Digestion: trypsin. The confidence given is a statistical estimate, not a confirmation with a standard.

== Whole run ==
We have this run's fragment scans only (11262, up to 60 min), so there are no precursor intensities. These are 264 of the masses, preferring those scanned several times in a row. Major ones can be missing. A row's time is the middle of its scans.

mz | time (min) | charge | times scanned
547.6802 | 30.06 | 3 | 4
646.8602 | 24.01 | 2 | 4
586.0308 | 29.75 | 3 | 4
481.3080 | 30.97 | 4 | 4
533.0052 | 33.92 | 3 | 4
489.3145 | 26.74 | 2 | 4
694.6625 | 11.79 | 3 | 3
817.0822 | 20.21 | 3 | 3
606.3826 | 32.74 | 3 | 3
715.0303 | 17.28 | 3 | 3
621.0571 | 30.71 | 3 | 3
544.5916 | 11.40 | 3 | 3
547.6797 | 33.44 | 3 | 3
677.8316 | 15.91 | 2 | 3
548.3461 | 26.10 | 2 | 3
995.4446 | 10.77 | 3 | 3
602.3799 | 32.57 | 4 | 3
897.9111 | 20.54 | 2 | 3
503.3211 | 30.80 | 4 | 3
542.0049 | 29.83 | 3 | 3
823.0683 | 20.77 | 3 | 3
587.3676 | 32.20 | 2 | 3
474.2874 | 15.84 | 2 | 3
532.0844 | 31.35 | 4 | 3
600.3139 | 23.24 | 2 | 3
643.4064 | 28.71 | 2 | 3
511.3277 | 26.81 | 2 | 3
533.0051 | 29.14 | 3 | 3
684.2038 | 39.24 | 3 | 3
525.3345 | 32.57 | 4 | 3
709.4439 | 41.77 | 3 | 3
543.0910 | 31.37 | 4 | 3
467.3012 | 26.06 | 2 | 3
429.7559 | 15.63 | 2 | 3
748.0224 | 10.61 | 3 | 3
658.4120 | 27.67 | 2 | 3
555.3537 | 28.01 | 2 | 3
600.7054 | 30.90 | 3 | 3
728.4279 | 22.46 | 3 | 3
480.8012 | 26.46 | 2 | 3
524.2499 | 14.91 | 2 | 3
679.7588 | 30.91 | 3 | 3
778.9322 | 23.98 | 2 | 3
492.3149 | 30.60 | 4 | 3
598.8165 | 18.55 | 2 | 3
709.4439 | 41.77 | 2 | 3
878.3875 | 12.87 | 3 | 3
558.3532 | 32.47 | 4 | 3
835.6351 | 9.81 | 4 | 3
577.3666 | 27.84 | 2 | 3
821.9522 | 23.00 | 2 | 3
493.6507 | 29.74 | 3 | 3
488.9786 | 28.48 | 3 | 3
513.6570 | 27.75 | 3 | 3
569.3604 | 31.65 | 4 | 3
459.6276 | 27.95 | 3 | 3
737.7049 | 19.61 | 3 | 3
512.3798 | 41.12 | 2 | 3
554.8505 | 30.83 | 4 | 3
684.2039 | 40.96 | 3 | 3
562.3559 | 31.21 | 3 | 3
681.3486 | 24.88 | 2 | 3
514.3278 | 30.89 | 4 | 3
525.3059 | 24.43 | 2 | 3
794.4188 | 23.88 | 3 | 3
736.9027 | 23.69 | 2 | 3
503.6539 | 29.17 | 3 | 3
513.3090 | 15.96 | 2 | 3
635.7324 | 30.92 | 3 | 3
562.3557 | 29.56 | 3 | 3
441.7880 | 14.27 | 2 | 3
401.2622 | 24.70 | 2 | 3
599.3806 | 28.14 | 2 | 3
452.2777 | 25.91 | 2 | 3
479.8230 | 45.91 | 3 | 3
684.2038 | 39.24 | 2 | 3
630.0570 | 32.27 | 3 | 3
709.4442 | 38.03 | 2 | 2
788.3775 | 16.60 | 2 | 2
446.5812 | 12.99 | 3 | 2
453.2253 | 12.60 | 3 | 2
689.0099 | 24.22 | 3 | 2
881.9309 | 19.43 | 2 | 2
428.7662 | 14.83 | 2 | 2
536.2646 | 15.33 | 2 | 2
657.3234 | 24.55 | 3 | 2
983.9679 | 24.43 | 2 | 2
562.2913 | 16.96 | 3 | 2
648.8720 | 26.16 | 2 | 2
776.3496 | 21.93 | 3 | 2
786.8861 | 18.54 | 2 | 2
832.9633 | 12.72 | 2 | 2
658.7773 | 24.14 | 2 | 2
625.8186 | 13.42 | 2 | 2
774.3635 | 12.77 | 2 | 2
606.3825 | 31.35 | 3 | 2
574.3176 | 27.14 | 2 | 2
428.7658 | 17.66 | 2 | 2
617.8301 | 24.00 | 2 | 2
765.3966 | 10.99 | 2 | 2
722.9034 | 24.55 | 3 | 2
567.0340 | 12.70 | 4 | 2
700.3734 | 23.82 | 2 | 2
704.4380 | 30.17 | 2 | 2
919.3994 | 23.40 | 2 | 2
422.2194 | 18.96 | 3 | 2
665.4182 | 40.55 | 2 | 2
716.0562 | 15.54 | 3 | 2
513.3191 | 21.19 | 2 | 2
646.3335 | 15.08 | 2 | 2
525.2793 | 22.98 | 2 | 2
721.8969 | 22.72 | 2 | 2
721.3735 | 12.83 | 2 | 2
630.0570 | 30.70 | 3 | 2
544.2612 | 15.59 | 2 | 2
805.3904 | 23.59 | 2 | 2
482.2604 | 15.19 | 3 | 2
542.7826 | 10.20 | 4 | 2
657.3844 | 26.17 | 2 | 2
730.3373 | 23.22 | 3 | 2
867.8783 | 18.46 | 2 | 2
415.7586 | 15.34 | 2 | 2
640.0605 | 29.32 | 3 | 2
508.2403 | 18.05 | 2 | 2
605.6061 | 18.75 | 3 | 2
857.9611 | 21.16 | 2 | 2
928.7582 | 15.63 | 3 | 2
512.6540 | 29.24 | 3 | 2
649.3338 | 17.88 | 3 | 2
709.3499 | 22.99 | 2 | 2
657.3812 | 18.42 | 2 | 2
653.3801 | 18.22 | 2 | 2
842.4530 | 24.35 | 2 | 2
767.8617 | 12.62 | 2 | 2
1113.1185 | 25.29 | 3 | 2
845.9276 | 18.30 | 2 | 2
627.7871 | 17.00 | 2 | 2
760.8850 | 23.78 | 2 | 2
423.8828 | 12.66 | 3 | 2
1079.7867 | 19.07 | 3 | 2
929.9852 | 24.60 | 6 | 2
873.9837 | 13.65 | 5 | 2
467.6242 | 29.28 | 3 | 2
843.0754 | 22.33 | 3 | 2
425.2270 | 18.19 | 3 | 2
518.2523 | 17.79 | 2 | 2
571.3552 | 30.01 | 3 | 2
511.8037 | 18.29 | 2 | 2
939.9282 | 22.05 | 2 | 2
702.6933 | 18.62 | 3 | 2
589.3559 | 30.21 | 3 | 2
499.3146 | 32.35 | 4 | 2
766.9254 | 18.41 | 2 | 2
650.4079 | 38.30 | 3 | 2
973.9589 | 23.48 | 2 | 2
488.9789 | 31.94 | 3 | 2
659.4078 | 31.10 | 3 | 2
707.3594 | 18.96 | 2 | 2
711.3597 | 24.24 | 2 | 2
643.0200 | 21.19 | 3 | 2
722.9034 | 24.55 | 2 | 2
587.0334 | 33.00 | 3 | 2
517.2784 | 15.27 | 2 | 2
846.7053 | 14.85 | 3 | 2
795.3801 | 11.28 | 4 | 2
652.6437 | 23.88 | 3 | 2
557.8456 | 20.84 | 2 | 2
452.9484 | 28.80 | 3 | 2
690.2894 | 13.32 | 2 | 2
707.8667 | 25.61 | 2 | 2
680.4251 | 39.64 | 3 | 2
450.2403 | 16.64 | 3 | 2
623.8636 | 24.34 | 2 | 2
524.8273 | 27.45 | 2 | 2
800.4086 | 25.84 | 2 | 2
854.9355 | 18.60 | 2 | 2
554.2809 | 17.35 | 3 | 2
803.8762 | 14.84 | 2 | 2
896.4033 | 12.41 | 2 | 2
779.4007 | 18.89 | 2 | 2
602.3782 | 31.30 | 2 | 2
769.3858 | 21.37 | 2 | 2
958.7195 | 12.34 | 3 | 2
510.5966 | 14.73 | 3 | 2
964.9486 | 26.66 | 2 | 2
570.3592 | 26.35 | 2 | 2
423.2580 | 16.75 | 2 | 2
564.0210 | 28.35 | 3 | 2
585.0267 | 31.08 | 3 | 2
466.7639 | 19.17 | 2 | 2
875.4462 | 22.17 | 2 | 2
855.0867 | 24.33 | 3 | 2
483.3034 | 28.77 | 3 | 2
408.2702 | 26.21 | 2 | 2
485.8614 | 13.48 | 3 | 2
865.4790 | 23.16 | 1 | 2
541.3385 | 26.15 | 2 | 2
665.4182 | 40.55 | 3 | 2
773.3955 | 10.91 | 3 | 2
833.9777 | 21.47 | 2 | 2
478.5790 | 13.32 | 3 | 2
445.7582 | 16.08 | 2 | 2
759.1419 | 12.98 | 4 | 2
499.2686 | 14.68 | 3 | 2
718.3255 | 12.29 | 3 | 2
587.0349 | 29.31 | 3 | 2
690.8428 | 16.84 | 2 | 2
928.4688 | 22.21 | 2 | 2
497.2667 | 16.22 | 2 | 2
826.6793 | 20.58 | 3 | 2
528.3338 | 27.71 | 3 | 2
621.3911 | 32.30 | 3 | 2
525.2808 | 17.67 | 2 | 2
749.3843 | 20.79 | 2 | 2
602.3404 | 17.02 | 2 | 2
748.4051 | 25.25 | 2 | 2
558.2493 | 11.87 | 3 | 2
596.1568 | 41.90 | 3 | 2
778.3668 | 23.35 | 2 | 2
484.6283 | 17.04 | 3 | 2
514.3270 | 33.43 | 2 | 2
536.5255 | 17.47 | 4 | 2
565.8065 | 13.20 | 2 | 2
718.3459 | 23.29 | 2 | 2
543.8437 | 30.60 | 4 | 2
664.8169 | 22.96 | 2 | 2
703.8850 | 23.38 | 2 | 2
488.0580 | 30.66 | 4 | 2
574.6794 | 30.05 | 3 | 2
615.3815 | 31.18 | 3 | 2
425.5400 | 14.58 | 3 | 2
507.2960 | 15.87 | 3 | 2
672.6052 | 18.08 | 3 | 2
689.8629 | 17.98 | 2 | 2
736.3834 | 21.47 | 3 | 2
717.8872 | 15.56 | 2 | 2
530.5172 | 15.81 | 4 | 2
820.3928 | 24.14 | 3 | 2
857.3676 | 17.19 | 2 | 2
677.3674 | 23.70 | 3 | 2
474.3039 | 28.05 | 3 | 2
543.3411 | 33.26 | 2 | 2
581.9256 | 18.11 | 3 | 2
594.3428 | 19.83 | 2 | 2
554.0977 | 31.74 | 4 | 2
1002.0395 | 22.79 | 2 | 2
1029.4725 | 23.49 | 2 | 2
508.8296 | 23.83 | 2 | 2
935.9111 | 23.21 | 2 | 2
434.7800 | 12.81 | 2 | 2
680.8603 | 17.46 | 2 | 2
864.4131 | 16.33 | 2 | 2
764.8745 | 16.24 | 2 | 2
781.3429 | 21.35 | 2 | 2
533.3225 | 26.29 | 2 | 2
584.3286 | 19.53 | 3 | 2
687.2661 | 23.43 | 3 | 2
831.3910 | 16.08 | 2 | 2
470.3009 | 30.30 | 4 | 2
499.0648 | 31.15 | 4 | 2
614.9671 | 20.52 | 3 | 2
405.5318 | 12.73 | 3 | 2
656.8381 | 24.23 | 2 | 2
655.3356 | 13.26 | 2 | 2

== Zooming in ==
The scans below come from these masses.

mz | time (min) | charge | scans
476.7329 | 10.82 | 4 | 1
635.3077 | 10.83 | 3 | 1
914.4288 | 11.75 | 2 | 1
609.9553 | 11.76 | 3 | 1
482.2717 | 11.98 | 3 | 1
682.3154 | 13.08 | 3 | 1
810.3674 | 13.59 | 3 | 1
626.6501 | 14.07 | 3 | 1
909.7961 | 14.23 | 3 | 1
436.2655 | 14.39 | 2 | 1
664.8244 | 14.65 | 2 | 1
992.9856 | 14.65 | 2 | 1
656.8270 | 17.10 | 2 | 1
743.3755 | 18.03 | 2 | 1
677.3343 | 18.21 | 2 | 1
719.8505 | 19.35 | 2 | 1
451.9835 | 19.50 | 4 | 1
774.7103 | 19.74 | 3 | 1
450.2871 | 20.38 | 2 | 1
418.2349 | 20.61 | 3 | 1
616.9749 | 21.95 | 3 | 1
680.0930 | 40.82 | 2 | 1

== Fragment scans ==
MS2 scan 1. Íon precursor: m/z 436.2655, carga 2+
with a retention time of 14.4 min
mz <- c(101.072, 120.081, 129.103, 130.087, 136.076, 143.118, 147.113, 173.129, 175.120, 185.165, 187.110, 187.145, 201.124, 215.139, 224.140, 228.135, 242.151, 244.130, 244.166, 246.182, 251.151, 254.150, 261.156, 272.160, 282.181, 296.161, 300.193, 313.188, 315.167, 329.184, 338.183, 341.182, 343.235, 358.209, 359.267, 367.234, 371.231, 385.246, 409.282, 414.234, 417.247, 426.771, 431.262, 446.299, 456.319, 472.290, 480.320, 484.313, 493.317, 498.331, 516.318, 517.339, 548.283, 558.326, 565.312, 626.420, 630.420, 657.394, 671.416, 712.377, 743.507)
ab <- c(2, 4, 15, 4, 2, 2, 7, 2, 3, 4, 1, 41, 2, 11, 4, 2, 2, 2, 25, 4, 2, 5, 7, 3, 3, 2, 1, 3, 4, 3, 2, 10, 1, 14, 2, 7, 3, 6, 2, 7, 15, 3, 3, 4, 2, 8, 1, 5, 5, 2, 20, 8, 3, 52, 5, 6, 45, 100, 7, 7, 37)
Fragment assignments: 147.11: y(1) +K; 244.17: y(2) +P; 358.21: y(3) +N; 558.33: y(5) +SI; 657.39: y(6) +V; 215.14: b(2) +TL; 129.10: y(1)-H2O; 130.09: y(1)-NH3; 341.18: y(3)-NH3; 187.15: a(2); 173.13: int. SI-CO; 201.12: int. SI; 228.14: int. IN; 282.18: int. LVS-H2O; 300.19: int. LVS; 315.17: int. SIN; 414.23: int. VSIN
Peptide call: TLVSINPK [98%]
Probably mixed in: KLLASLVK, 2+, precursor 436.30. Ions: 246.18: y(2); 359.27: y(3); 446.30: y(4); 517.34: y(5); 630.42: y(6); 743.51: y(7)

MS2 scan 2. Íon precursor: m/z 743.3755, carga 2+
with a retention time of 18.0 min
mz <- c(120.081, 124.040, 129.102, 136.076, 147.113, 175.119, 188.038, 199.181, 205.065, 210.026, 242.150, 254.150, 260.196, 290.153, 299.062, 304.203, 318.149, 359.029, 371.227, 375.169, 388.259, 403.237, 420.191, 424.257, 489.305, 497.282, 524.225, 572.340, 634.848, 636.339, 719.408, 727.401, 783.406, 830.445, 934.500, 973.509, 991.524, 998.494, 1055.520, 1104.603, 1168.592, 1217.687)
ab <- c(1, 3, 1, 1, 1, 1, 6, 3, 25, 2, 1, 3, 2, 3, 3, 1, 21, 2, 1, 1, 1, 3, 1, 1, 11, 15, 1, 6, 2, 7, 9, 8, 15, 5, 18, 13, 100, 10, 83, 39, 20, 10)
Fragment assignments: 147.11: y(1) +K; 260.20: y(2) +L; 388.26: y(3) +Q; 489.31: y(4) +T; 636.34: y(5) +M(+15.99); 783.41: y(6) +F; 998.49: y(8) +SQ; 1055.52: y(9) +G; 1168.59: y(10) +I; 205.07: b(2) +GM(+15.99); 318.15: b(3) +L; 129.10: y(1)-H2O; 371.23: y(3)-NH3; 572.34: y(5)-CH4SO; 719.41: y(6)-CH4SO; 934.50: y(8)-CH4SO; 991.52: y(9)-CH4SO; 1104.60: y(10)-CH4SO; 1217.69: y(11)-CH4SO; 254.15: b(3)-CH4SO; 424.26: b(5)-CH4SO; 290.15: a(3); 242.15: int. QL; 420.19: int. GSQF; 120.08: imm(F)
Peptide call: GM(+15.99)LIGSQFM(+15.99)TQLK [99%]

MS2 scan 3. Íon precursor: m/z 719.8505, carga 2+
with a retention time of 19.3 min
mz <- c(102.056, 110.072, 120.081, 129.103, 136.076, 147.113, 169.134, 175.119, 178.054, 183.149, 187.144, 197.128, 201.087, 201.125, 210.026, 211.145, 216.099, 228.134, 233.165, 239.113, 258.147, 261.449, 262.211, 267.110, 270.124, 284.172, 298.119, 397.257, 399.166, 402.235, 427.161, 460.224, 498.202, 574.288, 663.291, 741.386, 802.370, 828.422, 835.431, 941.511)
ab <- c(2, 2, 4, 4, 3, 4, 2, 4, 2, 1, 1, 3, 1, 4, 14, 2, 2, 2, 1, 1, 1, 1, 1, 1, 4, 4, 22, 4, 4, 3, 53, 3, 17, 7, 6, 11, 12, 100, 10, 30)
Fragment assignments: 147.11: y(1) +K; 284.17: y(2) +H; 397.26: y(3) +L; 741.39: y(6) +SEQ; 828.42: y(7) +S; 941.51: y(8) +L; 298.12: b(2) +(-17.03)-QW; 427.16: b(3) +E; 498.20: b(4) +A; 129.10: y(1)-H2O; 270.12: a(2); 399.17: a(3); 201.09: int. EA; 201.13: int. LS; 102.06: imm(E); 110.07: imm(H)
Peptide call: (-17.03)-QWEALSSEQLHK [99%]

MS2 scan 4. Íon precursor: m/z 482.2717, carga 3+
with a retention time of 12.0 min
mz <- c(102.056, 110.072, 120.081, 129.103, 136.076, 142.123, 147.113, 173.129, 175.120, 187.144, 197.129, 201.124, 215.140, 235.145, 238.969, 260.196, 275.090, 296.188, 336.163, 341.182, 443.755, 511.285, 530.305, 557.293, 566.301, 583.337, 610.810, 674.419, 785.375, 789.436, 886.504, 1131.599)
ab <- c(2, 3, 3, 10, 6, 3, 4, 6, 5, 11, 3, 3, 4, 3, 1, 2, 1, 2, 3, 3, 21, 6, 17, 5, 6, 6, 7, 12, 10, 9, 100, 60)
Fragment assignments: 147.11: y(1) +K; 260.20: y(2) +L; 674.42: y(6); 789.44: y(7) +D; 886.50: y(8) +P; 443.76: y(8)^2; 1131.60: y(11) +SGT; 566.30: y(11)^2; 215.14: b(2) +IT; 129.10: y(1)-H2O; 201.12: y(4)-NH3^2; 557.29: y(11)-H2O^2; 197.13: b(2)-H2O; 187.14: a(2); 341.18: int. PDK
Peptide call: ITVSGTPDKQASLK [99%]

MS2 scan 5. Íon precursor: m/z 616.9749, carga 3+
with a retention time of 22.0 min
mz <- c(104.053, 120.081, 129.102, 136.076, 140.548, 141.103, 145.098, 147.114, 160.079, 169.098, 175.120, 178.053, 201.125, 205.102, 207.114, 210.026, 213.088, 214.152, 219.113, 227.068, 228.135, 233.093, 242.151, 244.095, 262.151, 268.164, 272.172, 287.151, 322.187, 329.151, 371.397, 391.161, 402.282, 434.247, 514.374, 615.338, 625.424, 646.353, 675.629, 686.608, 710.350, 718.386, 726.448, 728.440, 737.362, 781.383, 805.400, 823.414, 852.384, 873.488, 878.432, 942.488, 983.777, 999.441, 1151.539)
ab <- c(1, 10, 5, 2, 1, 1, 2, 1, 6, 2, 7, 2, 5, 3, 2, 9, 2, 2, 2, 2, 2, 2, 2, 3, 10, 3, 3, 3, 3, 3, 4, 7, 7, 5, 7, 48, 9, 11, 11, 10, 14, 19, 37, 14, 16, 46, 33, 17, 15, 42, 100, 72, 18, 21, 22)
Fragment assignments: 175.12: y(1) +R; 262.15: y(2) +S; 710.35: y(6); 781.38: y(7) +A; 878.43: y(8) +P; 823.41: b(7); 805.40: b(7)-H2O; 268.16: int. PAV; 120.08: imm(F)
Peptide call: TRFPFSSFPAVSFDSR at M+1 [90%]

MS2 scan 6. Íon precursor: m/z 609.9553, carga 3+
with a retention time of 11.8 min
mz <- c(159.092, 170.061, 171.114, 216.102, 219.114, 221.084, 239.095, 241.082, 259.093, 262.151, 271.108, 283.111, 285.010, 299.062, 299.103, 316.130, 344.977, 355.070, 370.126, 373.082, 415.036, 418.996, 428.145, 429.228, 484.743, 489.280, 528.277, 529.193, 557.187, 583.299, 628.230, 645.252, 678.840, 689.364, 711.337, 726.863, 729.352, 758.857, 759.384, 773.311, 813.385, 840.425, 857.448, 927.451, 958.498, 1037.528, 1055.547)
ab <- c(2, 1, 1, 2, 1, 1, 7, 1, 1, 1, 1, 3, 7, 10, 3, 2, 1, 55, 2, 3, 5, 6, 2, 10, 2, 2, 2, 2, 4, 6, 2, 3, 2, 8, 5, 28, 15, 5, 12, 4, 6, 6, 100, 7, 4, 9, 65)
Fragment assignments: 489.28: y(4); 689.36: y(6) +AE; 857.45: y(8) +PA; 429.23: y(8)^2; 958.50: y(9) +T; 1055.55: y(10) +P; 528.28: y(10)^2; 316.13: b(2) +WE; 645.25: b(5) +EEA; 773.31: b(6) +Q; 840.43: y(8)-NH3; 1037.53: y(10)-H2O; 583.30: y(11)-H2O^2; 241.08: int. EE-H2O; 259.09: int. EE; 159.09: imm(W)
Peptide call: WEEEAQPTPAAERGEK [90%]

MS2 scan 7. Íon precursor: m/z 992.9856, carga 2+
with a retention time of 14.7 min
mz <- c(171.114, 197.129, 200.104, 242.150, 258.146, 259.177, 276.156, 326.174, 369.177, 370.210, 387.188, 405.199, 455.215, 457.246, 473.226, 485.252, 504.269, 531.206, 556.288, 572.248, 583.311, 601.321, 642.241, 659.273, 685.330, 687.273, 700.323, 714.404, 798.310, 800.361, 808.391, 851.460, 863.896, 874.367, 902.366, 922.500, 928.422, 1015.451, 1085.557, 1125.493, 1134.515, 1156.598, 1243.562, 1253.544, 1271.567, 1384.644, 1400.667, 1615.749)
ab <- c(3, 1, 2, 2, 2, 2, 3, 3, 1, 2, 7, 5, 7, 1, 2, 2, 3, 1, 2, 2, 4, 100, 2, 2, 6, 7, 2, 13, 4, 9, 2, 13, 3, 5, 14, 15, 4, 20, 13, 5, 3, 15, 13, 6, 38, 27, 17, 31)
Fragment assignments: 276.16: y(2) +EK; 405.20: y(3) +E; 504.27: y(4) +V; 601.32: y(5) +P; 714.40: y(6) +I; 851.46: y(7) +H; 922.50: y(8) +A; 1085.56: y(9) +Y; 1156.60: y(10) +A; 1400.67: y(12) +DE; 1615.75: y(14) +SQ; 808.39: y(14)^2; 171.11: b(2) +VA; 242.15: b(3) +A; 370.21: b(4) +Q; 457.25: b(5) +S; 700.32: b(7) +QD; 1134.52: b(11); 1271.57: b(12) +H; 1384.64: b(13) +I; 258.15: y(2)-H2O; 387.19: y(3)-H2O; 583.31: y(5)-H2O; 863.90: y(15)-NH3^2; 1253.54: b(12)-H2O; 197.13: int. PV; 200.10: int. AQ; 326.17: int. PVE; 455.22: int. PVEE; 485.25: int. YAHI
Peptide call: VAAQSQDEAYAHIPVEEK [99%]

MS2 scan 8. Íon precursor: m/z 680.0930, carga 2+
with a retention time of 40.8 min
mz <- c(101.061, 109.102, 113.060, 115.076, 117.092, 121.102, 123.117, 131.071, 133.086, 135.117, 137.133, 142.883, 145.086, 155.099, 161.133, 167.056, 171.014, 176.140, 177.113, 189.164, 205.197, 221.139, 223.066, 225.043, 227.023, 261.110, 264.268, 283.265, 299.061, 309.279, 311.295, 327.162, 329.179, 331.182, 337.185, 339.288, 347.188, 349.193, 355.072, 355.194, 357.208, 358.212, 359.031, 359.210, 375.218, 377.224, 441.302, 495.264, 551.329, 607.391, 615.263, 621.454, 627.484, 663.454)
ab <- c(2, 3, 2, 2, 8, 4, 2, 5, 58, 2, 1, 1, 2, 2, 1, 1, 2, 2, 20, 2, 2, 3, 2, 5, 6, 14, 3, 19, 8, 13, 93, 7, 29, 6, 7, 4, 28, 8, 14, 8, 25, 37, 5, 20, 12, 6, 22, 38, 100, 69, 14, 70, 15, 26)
Fragment assignments: no assignments
Peptide call: not identified

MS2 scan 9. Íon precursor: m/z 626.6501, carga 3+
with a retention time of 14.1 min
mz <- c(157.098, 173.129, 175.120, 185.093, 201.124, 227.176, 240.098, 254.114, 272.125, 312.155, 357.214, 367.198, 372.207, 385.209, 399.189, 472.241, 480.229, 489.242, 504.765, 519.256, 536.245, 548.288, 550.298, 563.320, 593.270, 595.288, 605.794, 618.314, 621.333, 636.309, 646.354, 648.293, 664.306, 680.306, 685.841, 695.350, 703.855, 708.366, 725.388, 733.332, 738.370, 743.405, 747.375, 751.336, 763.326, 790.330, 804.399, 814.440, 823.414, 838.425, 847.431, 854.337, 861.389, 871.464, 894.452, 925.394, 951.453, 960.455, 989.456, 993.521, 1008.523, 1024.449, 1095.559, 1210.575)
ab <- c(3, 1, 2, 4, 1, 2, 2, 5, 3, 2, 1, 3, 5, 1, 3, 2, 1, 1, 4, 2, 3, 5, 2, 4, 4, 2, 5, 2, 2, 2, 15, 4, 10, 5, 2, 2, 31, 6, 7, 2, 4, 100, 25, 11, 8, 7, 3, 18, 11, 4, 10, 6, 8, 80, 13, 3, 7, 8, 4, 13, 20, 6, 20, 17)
Fragment assignments: 175.12: y(1) +R; 646.35: y(6); 743.41: y(7) +P; 372.21: y(7)^2; 814.44: y(8) +A; 871.46: y(9) +G; 1008.52: y(10) +H; 504.77: y(10)^2; 1095.56: y(11) +S; 1210.58: y(12) +D; 605.79: y(12)^2; 703.86: y(14)^2 +PV; 747.38: y(15)^2 +S; 847.43: y(17)^2 +SL; 185.09: b(2) +SP; 272.13: b(3) +S; 385.21: b(4) +L; 472.24: b(5) +S; 738.37: y(15)-H2O^2; 838.43: y(17)-H2O^2; 254.11: b(3)-H2O; 367.20: b(4)-H2O; 157.10: a(2); 357.21: a(4); 173.13: int. SL-CO; 201.12: int. SL; 312.16: int. PVD; 399.19: int. SPVD; 536.25: int. PVDSH; 593.27: int. PVDSHG
Peptide call: SPSLSPVDSHGAPPSSSLR [99%]

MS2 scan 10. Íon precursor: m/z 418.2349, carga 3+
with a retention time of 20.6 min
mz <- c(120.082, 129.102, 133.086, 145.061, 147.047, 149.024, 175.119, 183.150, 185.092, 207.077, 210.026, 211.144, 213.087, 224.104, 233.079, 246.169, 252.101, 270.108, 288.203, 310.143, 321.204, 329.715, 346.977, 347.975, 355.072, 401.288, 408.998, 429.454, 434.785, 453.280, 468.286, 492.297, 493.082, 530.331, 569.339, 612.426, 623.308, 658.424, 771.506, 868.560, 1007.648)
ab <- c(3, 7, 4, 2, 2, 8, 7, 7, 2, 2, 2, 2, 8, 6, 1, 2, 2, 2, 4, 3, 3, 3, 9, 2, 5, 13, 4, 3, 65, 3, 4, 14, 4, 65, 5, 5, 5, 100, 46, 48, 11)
Fragment assignments: 175.12: y(1) +R; 288.20: y(2) +L; 401.29: y(3) +L; 530.33: y(4) +E; 658.42: y(5) +K; 329.72: y(5)^2; 771.51: y(6) +L; 868.56: y(7) +P; 434.79: y(7)^2; 492.30: y(8)^2 +D; 569.34: y(10)^2 +GP; 270.11: b(3) +DGP; 321.20: y(5)-NH3^2; 252.10: b(3)-H2O; 145.06: a(2); 183.15: int. PL-CO; 185.09: int. PD-CO; 211.14: int. PL; 213.09: int. PD
Peptide call: DGPDPLKELLR [99%]

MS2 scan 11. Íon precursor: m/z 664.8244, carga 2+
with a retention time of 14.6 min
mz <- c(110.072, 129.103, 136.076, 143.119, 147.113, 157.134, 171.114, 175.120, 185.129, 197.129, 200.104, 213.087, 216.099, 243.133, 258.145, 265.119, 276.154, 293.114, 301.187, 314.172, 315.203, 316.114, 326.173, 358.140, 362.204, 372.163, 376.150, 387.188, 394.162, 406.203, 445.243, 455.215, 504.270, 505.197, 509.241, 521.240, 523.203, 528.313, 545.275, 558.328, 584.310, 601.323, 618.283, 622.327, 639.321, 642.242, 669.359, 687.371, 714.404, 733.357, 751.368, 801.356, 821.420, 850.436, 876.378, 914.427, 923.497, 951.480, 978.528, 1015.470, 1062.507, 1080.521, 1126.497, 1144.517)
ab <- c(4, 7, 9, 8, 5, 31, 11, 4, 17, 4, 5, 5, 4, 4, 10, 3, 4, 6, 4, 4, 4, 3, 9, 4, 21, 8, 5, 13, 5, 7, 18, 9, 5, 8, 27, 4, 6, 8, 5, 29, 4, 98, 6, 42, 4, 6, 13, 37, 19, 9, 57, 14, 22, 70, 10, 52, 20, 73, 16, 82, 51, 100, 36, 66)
Fragment assignments: 147.11: y(1) +K; 362.20: y(3) +SQ; 509.24: y(4) +M(+15.99); 622.33: y(5) +L; 751.37: y(6) +E; 914.43: y(7) +Y; 1144.52: y(9) +ET; 185.13: b(2) +AI; 314.17: b(3) +E; 129.10: y(1)-H2O; 258.15: y(2)-NH3; 445.24: y(4)-CH4SO; 558.33: y(5)-CH4SO; 687.37: y(6)-CH4SO; 733.36: y(6)-H2O; 850.44: y(7)-CH4SO; 951.48: y(8)-CH4SO; 1080.52: y(9)-CH4SO; 157.13: a(2); 376.15: int. ETY-H2O; 394.16: int. ETY; 523.20: int. ETYE; 136.08: imm(Y)
Peptide call: AIETYELM(+15.99)SQK [99%]

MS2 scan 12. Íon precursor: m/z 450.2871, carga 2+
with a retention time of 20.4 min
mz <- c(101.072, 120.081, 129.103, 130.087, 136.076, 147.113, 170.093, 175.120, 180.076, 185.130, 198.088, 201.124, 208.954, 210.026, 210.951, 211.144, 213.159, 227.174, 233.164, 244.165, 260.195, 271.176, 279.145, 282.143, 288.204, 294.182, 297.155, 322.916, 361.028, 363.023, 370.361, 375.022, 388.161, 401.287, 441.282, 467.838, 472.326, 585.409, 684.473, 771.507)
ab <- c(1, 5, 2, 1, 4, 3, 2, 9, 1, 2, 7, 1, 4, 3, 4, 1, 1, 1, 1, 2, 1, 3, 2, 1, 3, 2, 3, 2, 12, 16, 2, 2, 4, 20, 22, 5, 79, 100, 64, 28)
Fragment assignments: 175.12: y(1) +R; 288.20: y(2) +L; 401.29: y(3) +L; 472.33: y(4) +A; 585.41: y(5) +L; 684.47: y(6) +V; 771.51: y(7) +S; 271.18: y(2)-NH3; 198.09: b(2)-H2O; 297.16: b(3)-H2O; 101.07: a(1); 441.28: parent-H2O^2; 185.13: int. LA; 213.16: int. VL; 227.17: int. LL
Peptide call: QSVLALLR [99%]

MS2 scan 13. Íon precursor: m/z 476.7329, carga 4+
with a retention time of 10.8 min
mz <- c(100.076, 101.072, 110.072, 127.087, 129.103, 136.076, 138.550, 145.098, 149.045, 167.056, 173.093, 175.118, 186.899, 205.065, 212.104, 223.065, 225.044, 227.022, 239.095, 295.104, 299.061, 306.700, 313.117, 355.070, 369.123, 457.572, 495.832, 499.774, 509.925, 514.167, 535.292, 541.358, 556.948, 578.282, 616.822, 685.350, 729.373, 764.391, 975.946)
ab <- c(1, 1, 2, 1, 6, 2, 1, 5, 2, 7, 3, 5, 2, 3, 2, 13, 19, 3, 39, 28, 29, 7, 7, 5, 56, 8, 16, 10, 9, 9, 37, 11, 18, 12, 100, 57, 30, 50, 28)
Fragment assignments: 175.12: y(1) +R; 541.36: y(4) +PLR; 306.70: y(5)^2 +A; 499.77: y(8)^2 +EQE; 535.29: y(9)^2 +A; 616.82: y(10)^2 +Y; 685.35: y(11)^2 +H; 764.39: y(13)^2 +AS; 509.93: y(13)^3; 173.09: b(2) +AT; 212.10: b(3)-H2O; 145.10: a(2); 205.07: int. GM(+15.99); 101.07: imm(Q); 110.07: imm(H); 136.08: imm(Y)
Peptide call: ATGM(+15.99)ASHYAEQEAPLRR [99%]

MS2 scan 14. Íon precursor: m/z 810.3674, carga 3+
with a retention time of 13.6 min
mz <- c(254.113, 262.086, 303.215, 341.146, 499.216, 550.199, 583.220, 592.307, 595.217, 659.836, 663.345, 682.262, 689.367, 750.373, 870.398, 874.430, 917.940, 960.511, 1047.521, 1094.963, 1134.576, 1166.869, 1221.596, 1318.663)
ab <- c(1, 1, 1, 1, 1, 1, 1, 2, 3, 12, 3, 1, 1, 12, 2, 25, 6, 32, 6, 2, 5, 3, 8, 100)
Fragment assignments: 303.22: y(2) +RK; 592.31: y(5) +SSD; 663.35: y(6) +A; 750.37: y(7) +S; 960.51: y(9) +PI; 1134.58: y(11) +SS; 1221.60: y(12) +S; 1318.66: y(13) +P; 659.84: y(13)^2; 874.43: y(18)^2; 917.94: y(19)^2 +S; 595.22: b(5); 262.09: int. M(+15.99)N
Peptide call: GEM(+15.99)NFSPSSSAPSSSPISASSDRK [90%]

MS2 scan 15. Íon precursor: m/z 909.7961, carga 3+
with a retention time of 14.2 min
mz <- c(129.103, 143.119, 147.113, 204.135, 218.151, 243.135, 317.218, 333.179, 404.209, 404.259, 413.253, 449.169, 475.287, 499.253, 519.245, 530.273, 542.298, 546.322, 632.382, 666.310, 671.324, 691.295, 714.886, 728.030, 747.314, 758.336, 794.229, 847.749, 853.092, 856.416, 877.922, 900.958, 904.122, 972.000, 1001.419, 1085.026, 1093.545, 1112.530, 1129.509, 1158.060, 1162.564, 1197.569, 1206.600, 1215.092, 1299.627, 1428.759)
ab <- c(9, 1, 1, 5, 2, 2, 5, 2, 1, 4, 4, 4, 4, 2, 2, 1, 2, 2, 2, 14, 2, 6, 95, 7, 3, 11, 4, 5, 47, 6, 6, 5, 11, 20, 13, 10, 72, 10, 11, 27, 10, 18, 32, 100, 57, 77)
Fragment assignments: no assignments
Peptide call: unassigned

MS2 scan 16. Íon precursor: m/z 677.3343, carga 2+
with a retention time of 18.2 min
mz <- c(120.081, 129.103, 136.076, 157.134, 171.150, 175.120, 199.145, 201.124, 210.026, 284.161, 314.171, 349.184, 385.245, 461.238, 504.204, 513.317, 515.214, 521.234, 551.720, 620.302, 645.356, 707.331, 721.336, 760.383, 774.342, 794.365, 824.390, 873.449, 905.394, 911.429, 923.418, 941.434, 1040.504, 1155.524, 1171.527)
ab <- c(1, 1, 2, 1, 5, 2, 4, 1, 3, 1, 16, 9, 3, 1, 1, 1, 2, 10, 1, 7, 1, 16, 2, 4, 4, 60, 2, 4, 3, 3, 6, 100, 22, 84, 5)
Fragment assignments: 175.12: y(1) +R; 349.18: y(3) +SS; 521.23: y(5) +GD; 620.30: y(6) +V; 707.33: y(7) +S; 794.37: y(8) +S; 941.43: y(9) +F; 1040.50: y(10) +V; 1155.52: y(11) +D; 199.15: b(2) +VV; 314.17: b(3) +D; 504.20: y(5)-NH3; 923.42: y(9)-H2O; 171.15: a(2); 461.24: int. VDVF; 120.08: imm(F)
Peptide call: VVDVFSSVGDSSR [99%]

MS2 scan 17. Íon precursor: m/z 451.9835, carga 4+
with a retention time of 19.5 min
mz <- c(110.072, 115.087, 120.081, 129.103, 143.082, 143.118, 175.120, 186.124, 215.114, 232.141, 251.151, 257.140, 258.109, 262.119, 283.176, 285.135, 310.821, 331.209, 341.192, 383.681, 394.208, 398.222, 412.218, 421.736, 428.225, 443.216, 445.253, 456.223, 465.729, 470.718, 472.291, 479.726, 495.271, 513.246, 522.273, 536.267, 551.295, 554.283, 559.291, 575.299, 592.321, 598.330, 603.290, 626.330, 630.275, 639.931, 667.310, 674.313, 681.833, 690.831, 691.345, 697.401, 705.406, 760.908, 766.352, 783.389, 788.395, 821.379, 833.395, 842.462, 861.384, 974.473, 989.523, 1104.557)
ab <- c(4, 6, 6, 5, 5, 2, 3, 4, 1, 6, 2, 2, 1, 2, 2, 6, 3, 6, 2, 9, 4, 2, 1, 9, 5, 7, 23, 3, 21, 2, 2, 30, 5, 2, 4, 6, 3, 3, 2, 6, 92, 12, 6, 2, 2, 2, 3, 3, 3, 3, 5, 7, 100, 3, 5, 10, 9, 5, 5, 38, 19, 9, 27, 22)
Fragment assignments: 175.12: y(1) +R; 232.14: y(2) +G; 331.21: y(3) +V; 445.25: y(4) +N; 592.32: y(5) +F; 705.41: y(6) +L; 842.46: y(7) +H; 421.74: y(7)^2; 989.52: y(8) +F; 495.27: y(8)^2; 1104.56: y(9) +D; 690.83: y(11)^2 +EF; 783.39: y(13)^2 +GK; 143.08: b(2) +AA; 215.11: y(2)-NH3; 428.23: y(4)-NH3; 575.30: y(5)-NH3; 681.83: y(11)-H2O^2; 115.09: a(2); 186.12: int. GK; 251.15: int. HL; 257.14: int. FH-CO; 262.12: int. FN; 283.18: int. PGK; 285.14: int. FH; 398.22: int. FHL; 412.22: int. PGKE; 513.25: int. DFHL; 559.29: int. PGKEF; 674.31: int. PGKEFD; 110.07: imm(H); 120.08: imm(F)
Peptide call: AAPGKEFDFHLFNVGR [99%]

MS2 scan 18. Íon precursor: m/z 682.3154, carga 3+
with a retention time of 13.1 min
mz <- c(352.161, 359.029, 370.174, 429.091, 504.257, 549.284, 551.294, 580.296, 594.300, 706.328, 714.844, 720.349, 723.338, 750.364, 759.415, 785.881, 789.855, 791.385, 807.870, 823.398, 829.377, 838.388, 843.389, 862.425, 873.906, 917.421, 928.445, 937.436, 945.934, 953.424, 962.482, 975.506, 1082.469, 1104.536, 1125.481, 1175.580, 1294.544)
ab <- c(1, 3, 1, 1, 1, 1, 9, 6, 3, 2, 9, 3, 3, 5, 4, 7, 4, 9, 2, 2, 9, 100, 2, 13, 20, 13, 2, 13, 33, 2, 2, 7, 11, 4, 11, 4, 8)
Fragment assignments: 551.29: y(5); 723.34: y(7) +GD; 953.42: y(9) +ET; 1082.47: y(10) +E; 1294.54: y(12) +PD; 789.86: y(15)^2 +GAR; 838.39: y(16)^2 +P; 873.91: y(17)^2 +A; 917.42: y(18)^2 +S; 945.93: y(19)^2 +G; 370.17: b(5); 706.33: y(7)-NH3; 829.38: y(16)-H2O^2; 937.44: y(19)-NH3^2; 352.16: b(5)-H2O; 594.30: int. PGARPD
Peptide call: GPGSAPGARPDEETGDAFASR [99%]

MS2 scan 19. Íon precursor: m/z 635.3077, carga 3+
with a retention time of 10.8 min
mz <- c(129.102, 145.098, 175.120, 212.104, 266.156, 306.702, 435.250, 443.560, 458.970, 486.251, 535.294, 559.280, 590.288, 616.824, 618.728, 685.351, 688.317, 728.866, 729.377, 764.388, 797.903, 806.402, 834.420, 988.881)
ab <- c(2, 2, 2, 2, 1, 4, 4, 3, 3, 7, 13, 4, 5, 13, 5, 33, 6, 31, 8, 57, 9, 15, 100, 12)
The same neutral mass as scan 13, in a different charge state and at about the same time. The peaks in common include scan 13's y(1), y(5)^2, y(9)^2, y(10)^2, y(11)^2 and y(13)^2.
Fragment assignments: 175.12: y(1) +R; 306.70: y(5)^2; 435.25: y(7)^2 +QE; 535.29: y(9)^2 +AE; 616.82: y(10)^2 +Y; 685.35: y(11)^2 +H; 728.87: y(12)^2 +S; 764.39: y(13)^2 +A; 212.10: b(3)-H2O; 145.10: a(2)
Peptide call: ATGM(+15.99)ASHYAEQEAPLRR [99%]

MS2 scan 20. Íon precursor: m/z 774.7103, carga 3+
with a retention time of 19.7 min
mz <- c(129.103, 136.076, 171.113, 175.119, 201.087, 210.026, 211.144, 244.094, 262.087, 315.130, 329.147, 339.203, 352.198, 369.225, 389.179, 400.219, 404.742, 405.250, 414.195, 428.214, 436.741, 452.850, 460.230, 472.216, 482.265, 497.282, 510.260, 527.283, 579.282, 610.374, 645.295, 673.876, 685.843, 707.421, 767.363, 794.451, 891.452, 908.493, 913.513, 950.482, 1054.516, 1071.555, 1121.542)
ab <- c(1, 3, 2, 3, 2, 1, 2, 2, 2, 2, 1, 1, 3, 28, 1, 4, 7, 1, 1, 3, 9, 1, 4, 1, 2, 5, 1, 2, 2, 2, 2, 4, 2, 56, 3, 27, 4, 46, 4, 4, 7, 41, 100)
Fragment assignments: 175.12: y(1) +R; 369.23: y(3) +PP; 497.28: y(4) +Q; 707.42: y(6) +PL; 794.45: y(7) +S; 908.49: y(8) +N; 1071.56: y(9) +Y; 171.11: b(2) +VA; 414.20: b(4) +EN; 527.28: b(5) +L; 352.20: y(3)-NH3; 510.26: b(5)-NH3; 201.09: int. AE; 211.14: int. PL; 244.09: int. EN; 262.09: int. TC(+57.02); 315.13: int. AEN; 339.20: int. PLQ; 428.21: int. AENL; 136.08: imm(Y)
Peptide call: VAENLSFTC(+57.02)TQYNSPLQPPR [99%]

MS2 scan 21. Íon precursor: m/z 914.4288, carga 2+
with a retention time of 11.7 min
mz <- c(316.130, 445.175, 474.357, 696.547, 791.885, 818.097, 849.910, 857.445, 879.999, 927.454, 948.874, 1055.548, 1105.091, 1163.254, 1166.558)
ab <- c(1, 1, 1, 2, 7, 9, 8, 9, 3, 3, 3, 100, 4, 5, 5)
The same neutral mass as scan 6, in a different charge state and at about the same time. Shared peaks include scan 6's b(2), y(8) and y(10).
Fragment assignments: 857.45: y(8); 1055.55: y(10) +PT; 316.13: b(2) +WE; 445.18: b(3) +E; 1166.56: y(11)-NH3
Peptide call: WEEEAQPTPAAERGEK [90%]

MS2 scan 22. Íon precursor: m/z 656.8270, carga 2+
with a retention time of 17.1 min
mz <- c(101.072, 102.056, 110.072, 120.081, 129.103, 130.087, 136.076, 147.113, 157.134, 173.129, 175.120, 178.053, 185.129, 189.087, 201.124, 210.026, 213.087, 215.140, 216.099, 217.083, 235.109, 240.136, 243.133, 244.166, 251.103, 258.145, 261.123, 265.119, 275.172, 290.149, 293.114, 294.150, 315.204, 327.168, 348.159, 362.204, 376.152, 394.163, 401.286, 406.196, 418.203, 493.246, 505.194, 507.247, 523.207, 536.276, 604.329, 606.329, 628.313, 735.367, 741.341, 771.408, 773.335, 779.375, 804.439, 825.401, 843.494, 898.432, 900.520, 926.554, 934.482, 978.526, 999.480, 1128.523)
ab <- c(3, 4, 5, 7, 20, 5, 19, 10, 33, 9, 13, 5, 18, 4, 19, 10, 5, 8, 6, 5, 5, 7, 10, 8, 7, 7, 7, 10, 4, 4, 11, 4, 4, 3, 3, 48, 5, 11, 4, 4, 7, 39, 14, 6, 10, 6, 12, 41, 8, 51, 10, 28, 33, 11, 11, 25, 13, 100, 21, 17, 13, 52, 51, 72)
Against scan 11, the neutral mass is about 15.99 Da lighter. Shared peaks include that scan's b(2), y(1) and y(3). Shifted by that mass: that scan's y(4) to 493.25, y(5) to 606.33, y(6) to 735.37, y(7) to 898.43, y(9) to 1128.52.
Fragment assignments: 147.11: y(1) +K; 275.17: y(2) +Q; 362.20: y(3) +S; 493.25: y(4) +M; 606.33: y(5) +L; 735.37: y(6) +E; 898.43: y(7) +Y; 999.48: y(8) +T; 1128.52: y(9) +E; 185.13: b(2) +AI; 129.10: y(1)-H2O; 130.09: y(1)-NH3; 258.15: y(2)-NH3; 157.13: a(2); 215.14: int. IE-CO; 216.10: int. SQ; 243.13: int. IE; 265.12: int. TY; 293.11: int. YE; 376.15: int. ETY-H2O; 394.16: int. ETY; 406.20: int. YEL; 507.25: int. IETY; 523.21: int. ETYE; 101.07: imm(Q); 102.06: imm(E); 136.08: imm(Y)
Peptide call: AIETYELMSQK [99%]

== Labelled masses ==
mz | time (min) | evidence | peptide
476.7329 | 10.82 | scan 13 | ATGM(+15.99)ASHYAEQEAPLRR
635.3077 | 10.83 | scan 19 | ATGM(+15.99)ASHYAEQEAPLRR
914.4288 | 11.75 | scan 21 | WEEEAQPTPAAERGEK
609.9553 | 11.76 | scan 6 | WEEEAQPTPAAERGEK
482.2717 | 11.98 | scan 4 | ITVSGTPDKQASLK
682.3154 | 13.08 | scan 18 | GPGSAPGARPDEETGDAFASR
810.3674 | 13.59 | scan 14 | GEM(+15.99)NFSPSSSAPSSSPISASSDRK
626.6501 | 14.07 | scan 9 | SPSLSPVDSHGAPPSSSLR
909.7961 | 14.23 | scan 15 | unknown
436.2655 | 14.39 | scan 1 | TLVSINPK
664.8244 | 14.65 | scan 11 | AIETYELM(+15.99)SQK
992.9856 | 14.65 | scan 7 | VAAQSQDEAYAHIPVEEK
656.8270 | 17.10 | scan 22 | AIETYELMSQK
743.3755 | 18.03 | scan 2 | GM(+15.99)LIGSQFM(+15.99)TQLK
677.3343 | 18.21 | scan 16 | VVDVFSSVGDSSR
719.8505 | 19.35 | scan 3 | (-17.03)-QWEALSSEQLHK
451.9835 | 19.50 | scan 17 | AAPGKEFDFHLFNVGR
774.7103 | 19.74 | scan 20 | VAENLSFTC(+57.02)TQYNSPLQPPR
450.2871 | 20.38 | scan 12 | QSVLALLR
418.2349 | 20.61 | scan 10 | DGPDPLKELLR
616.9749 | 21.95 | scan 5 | TRFPFSSFPAVSFDSR at M+1
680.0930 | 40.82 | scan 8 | unknown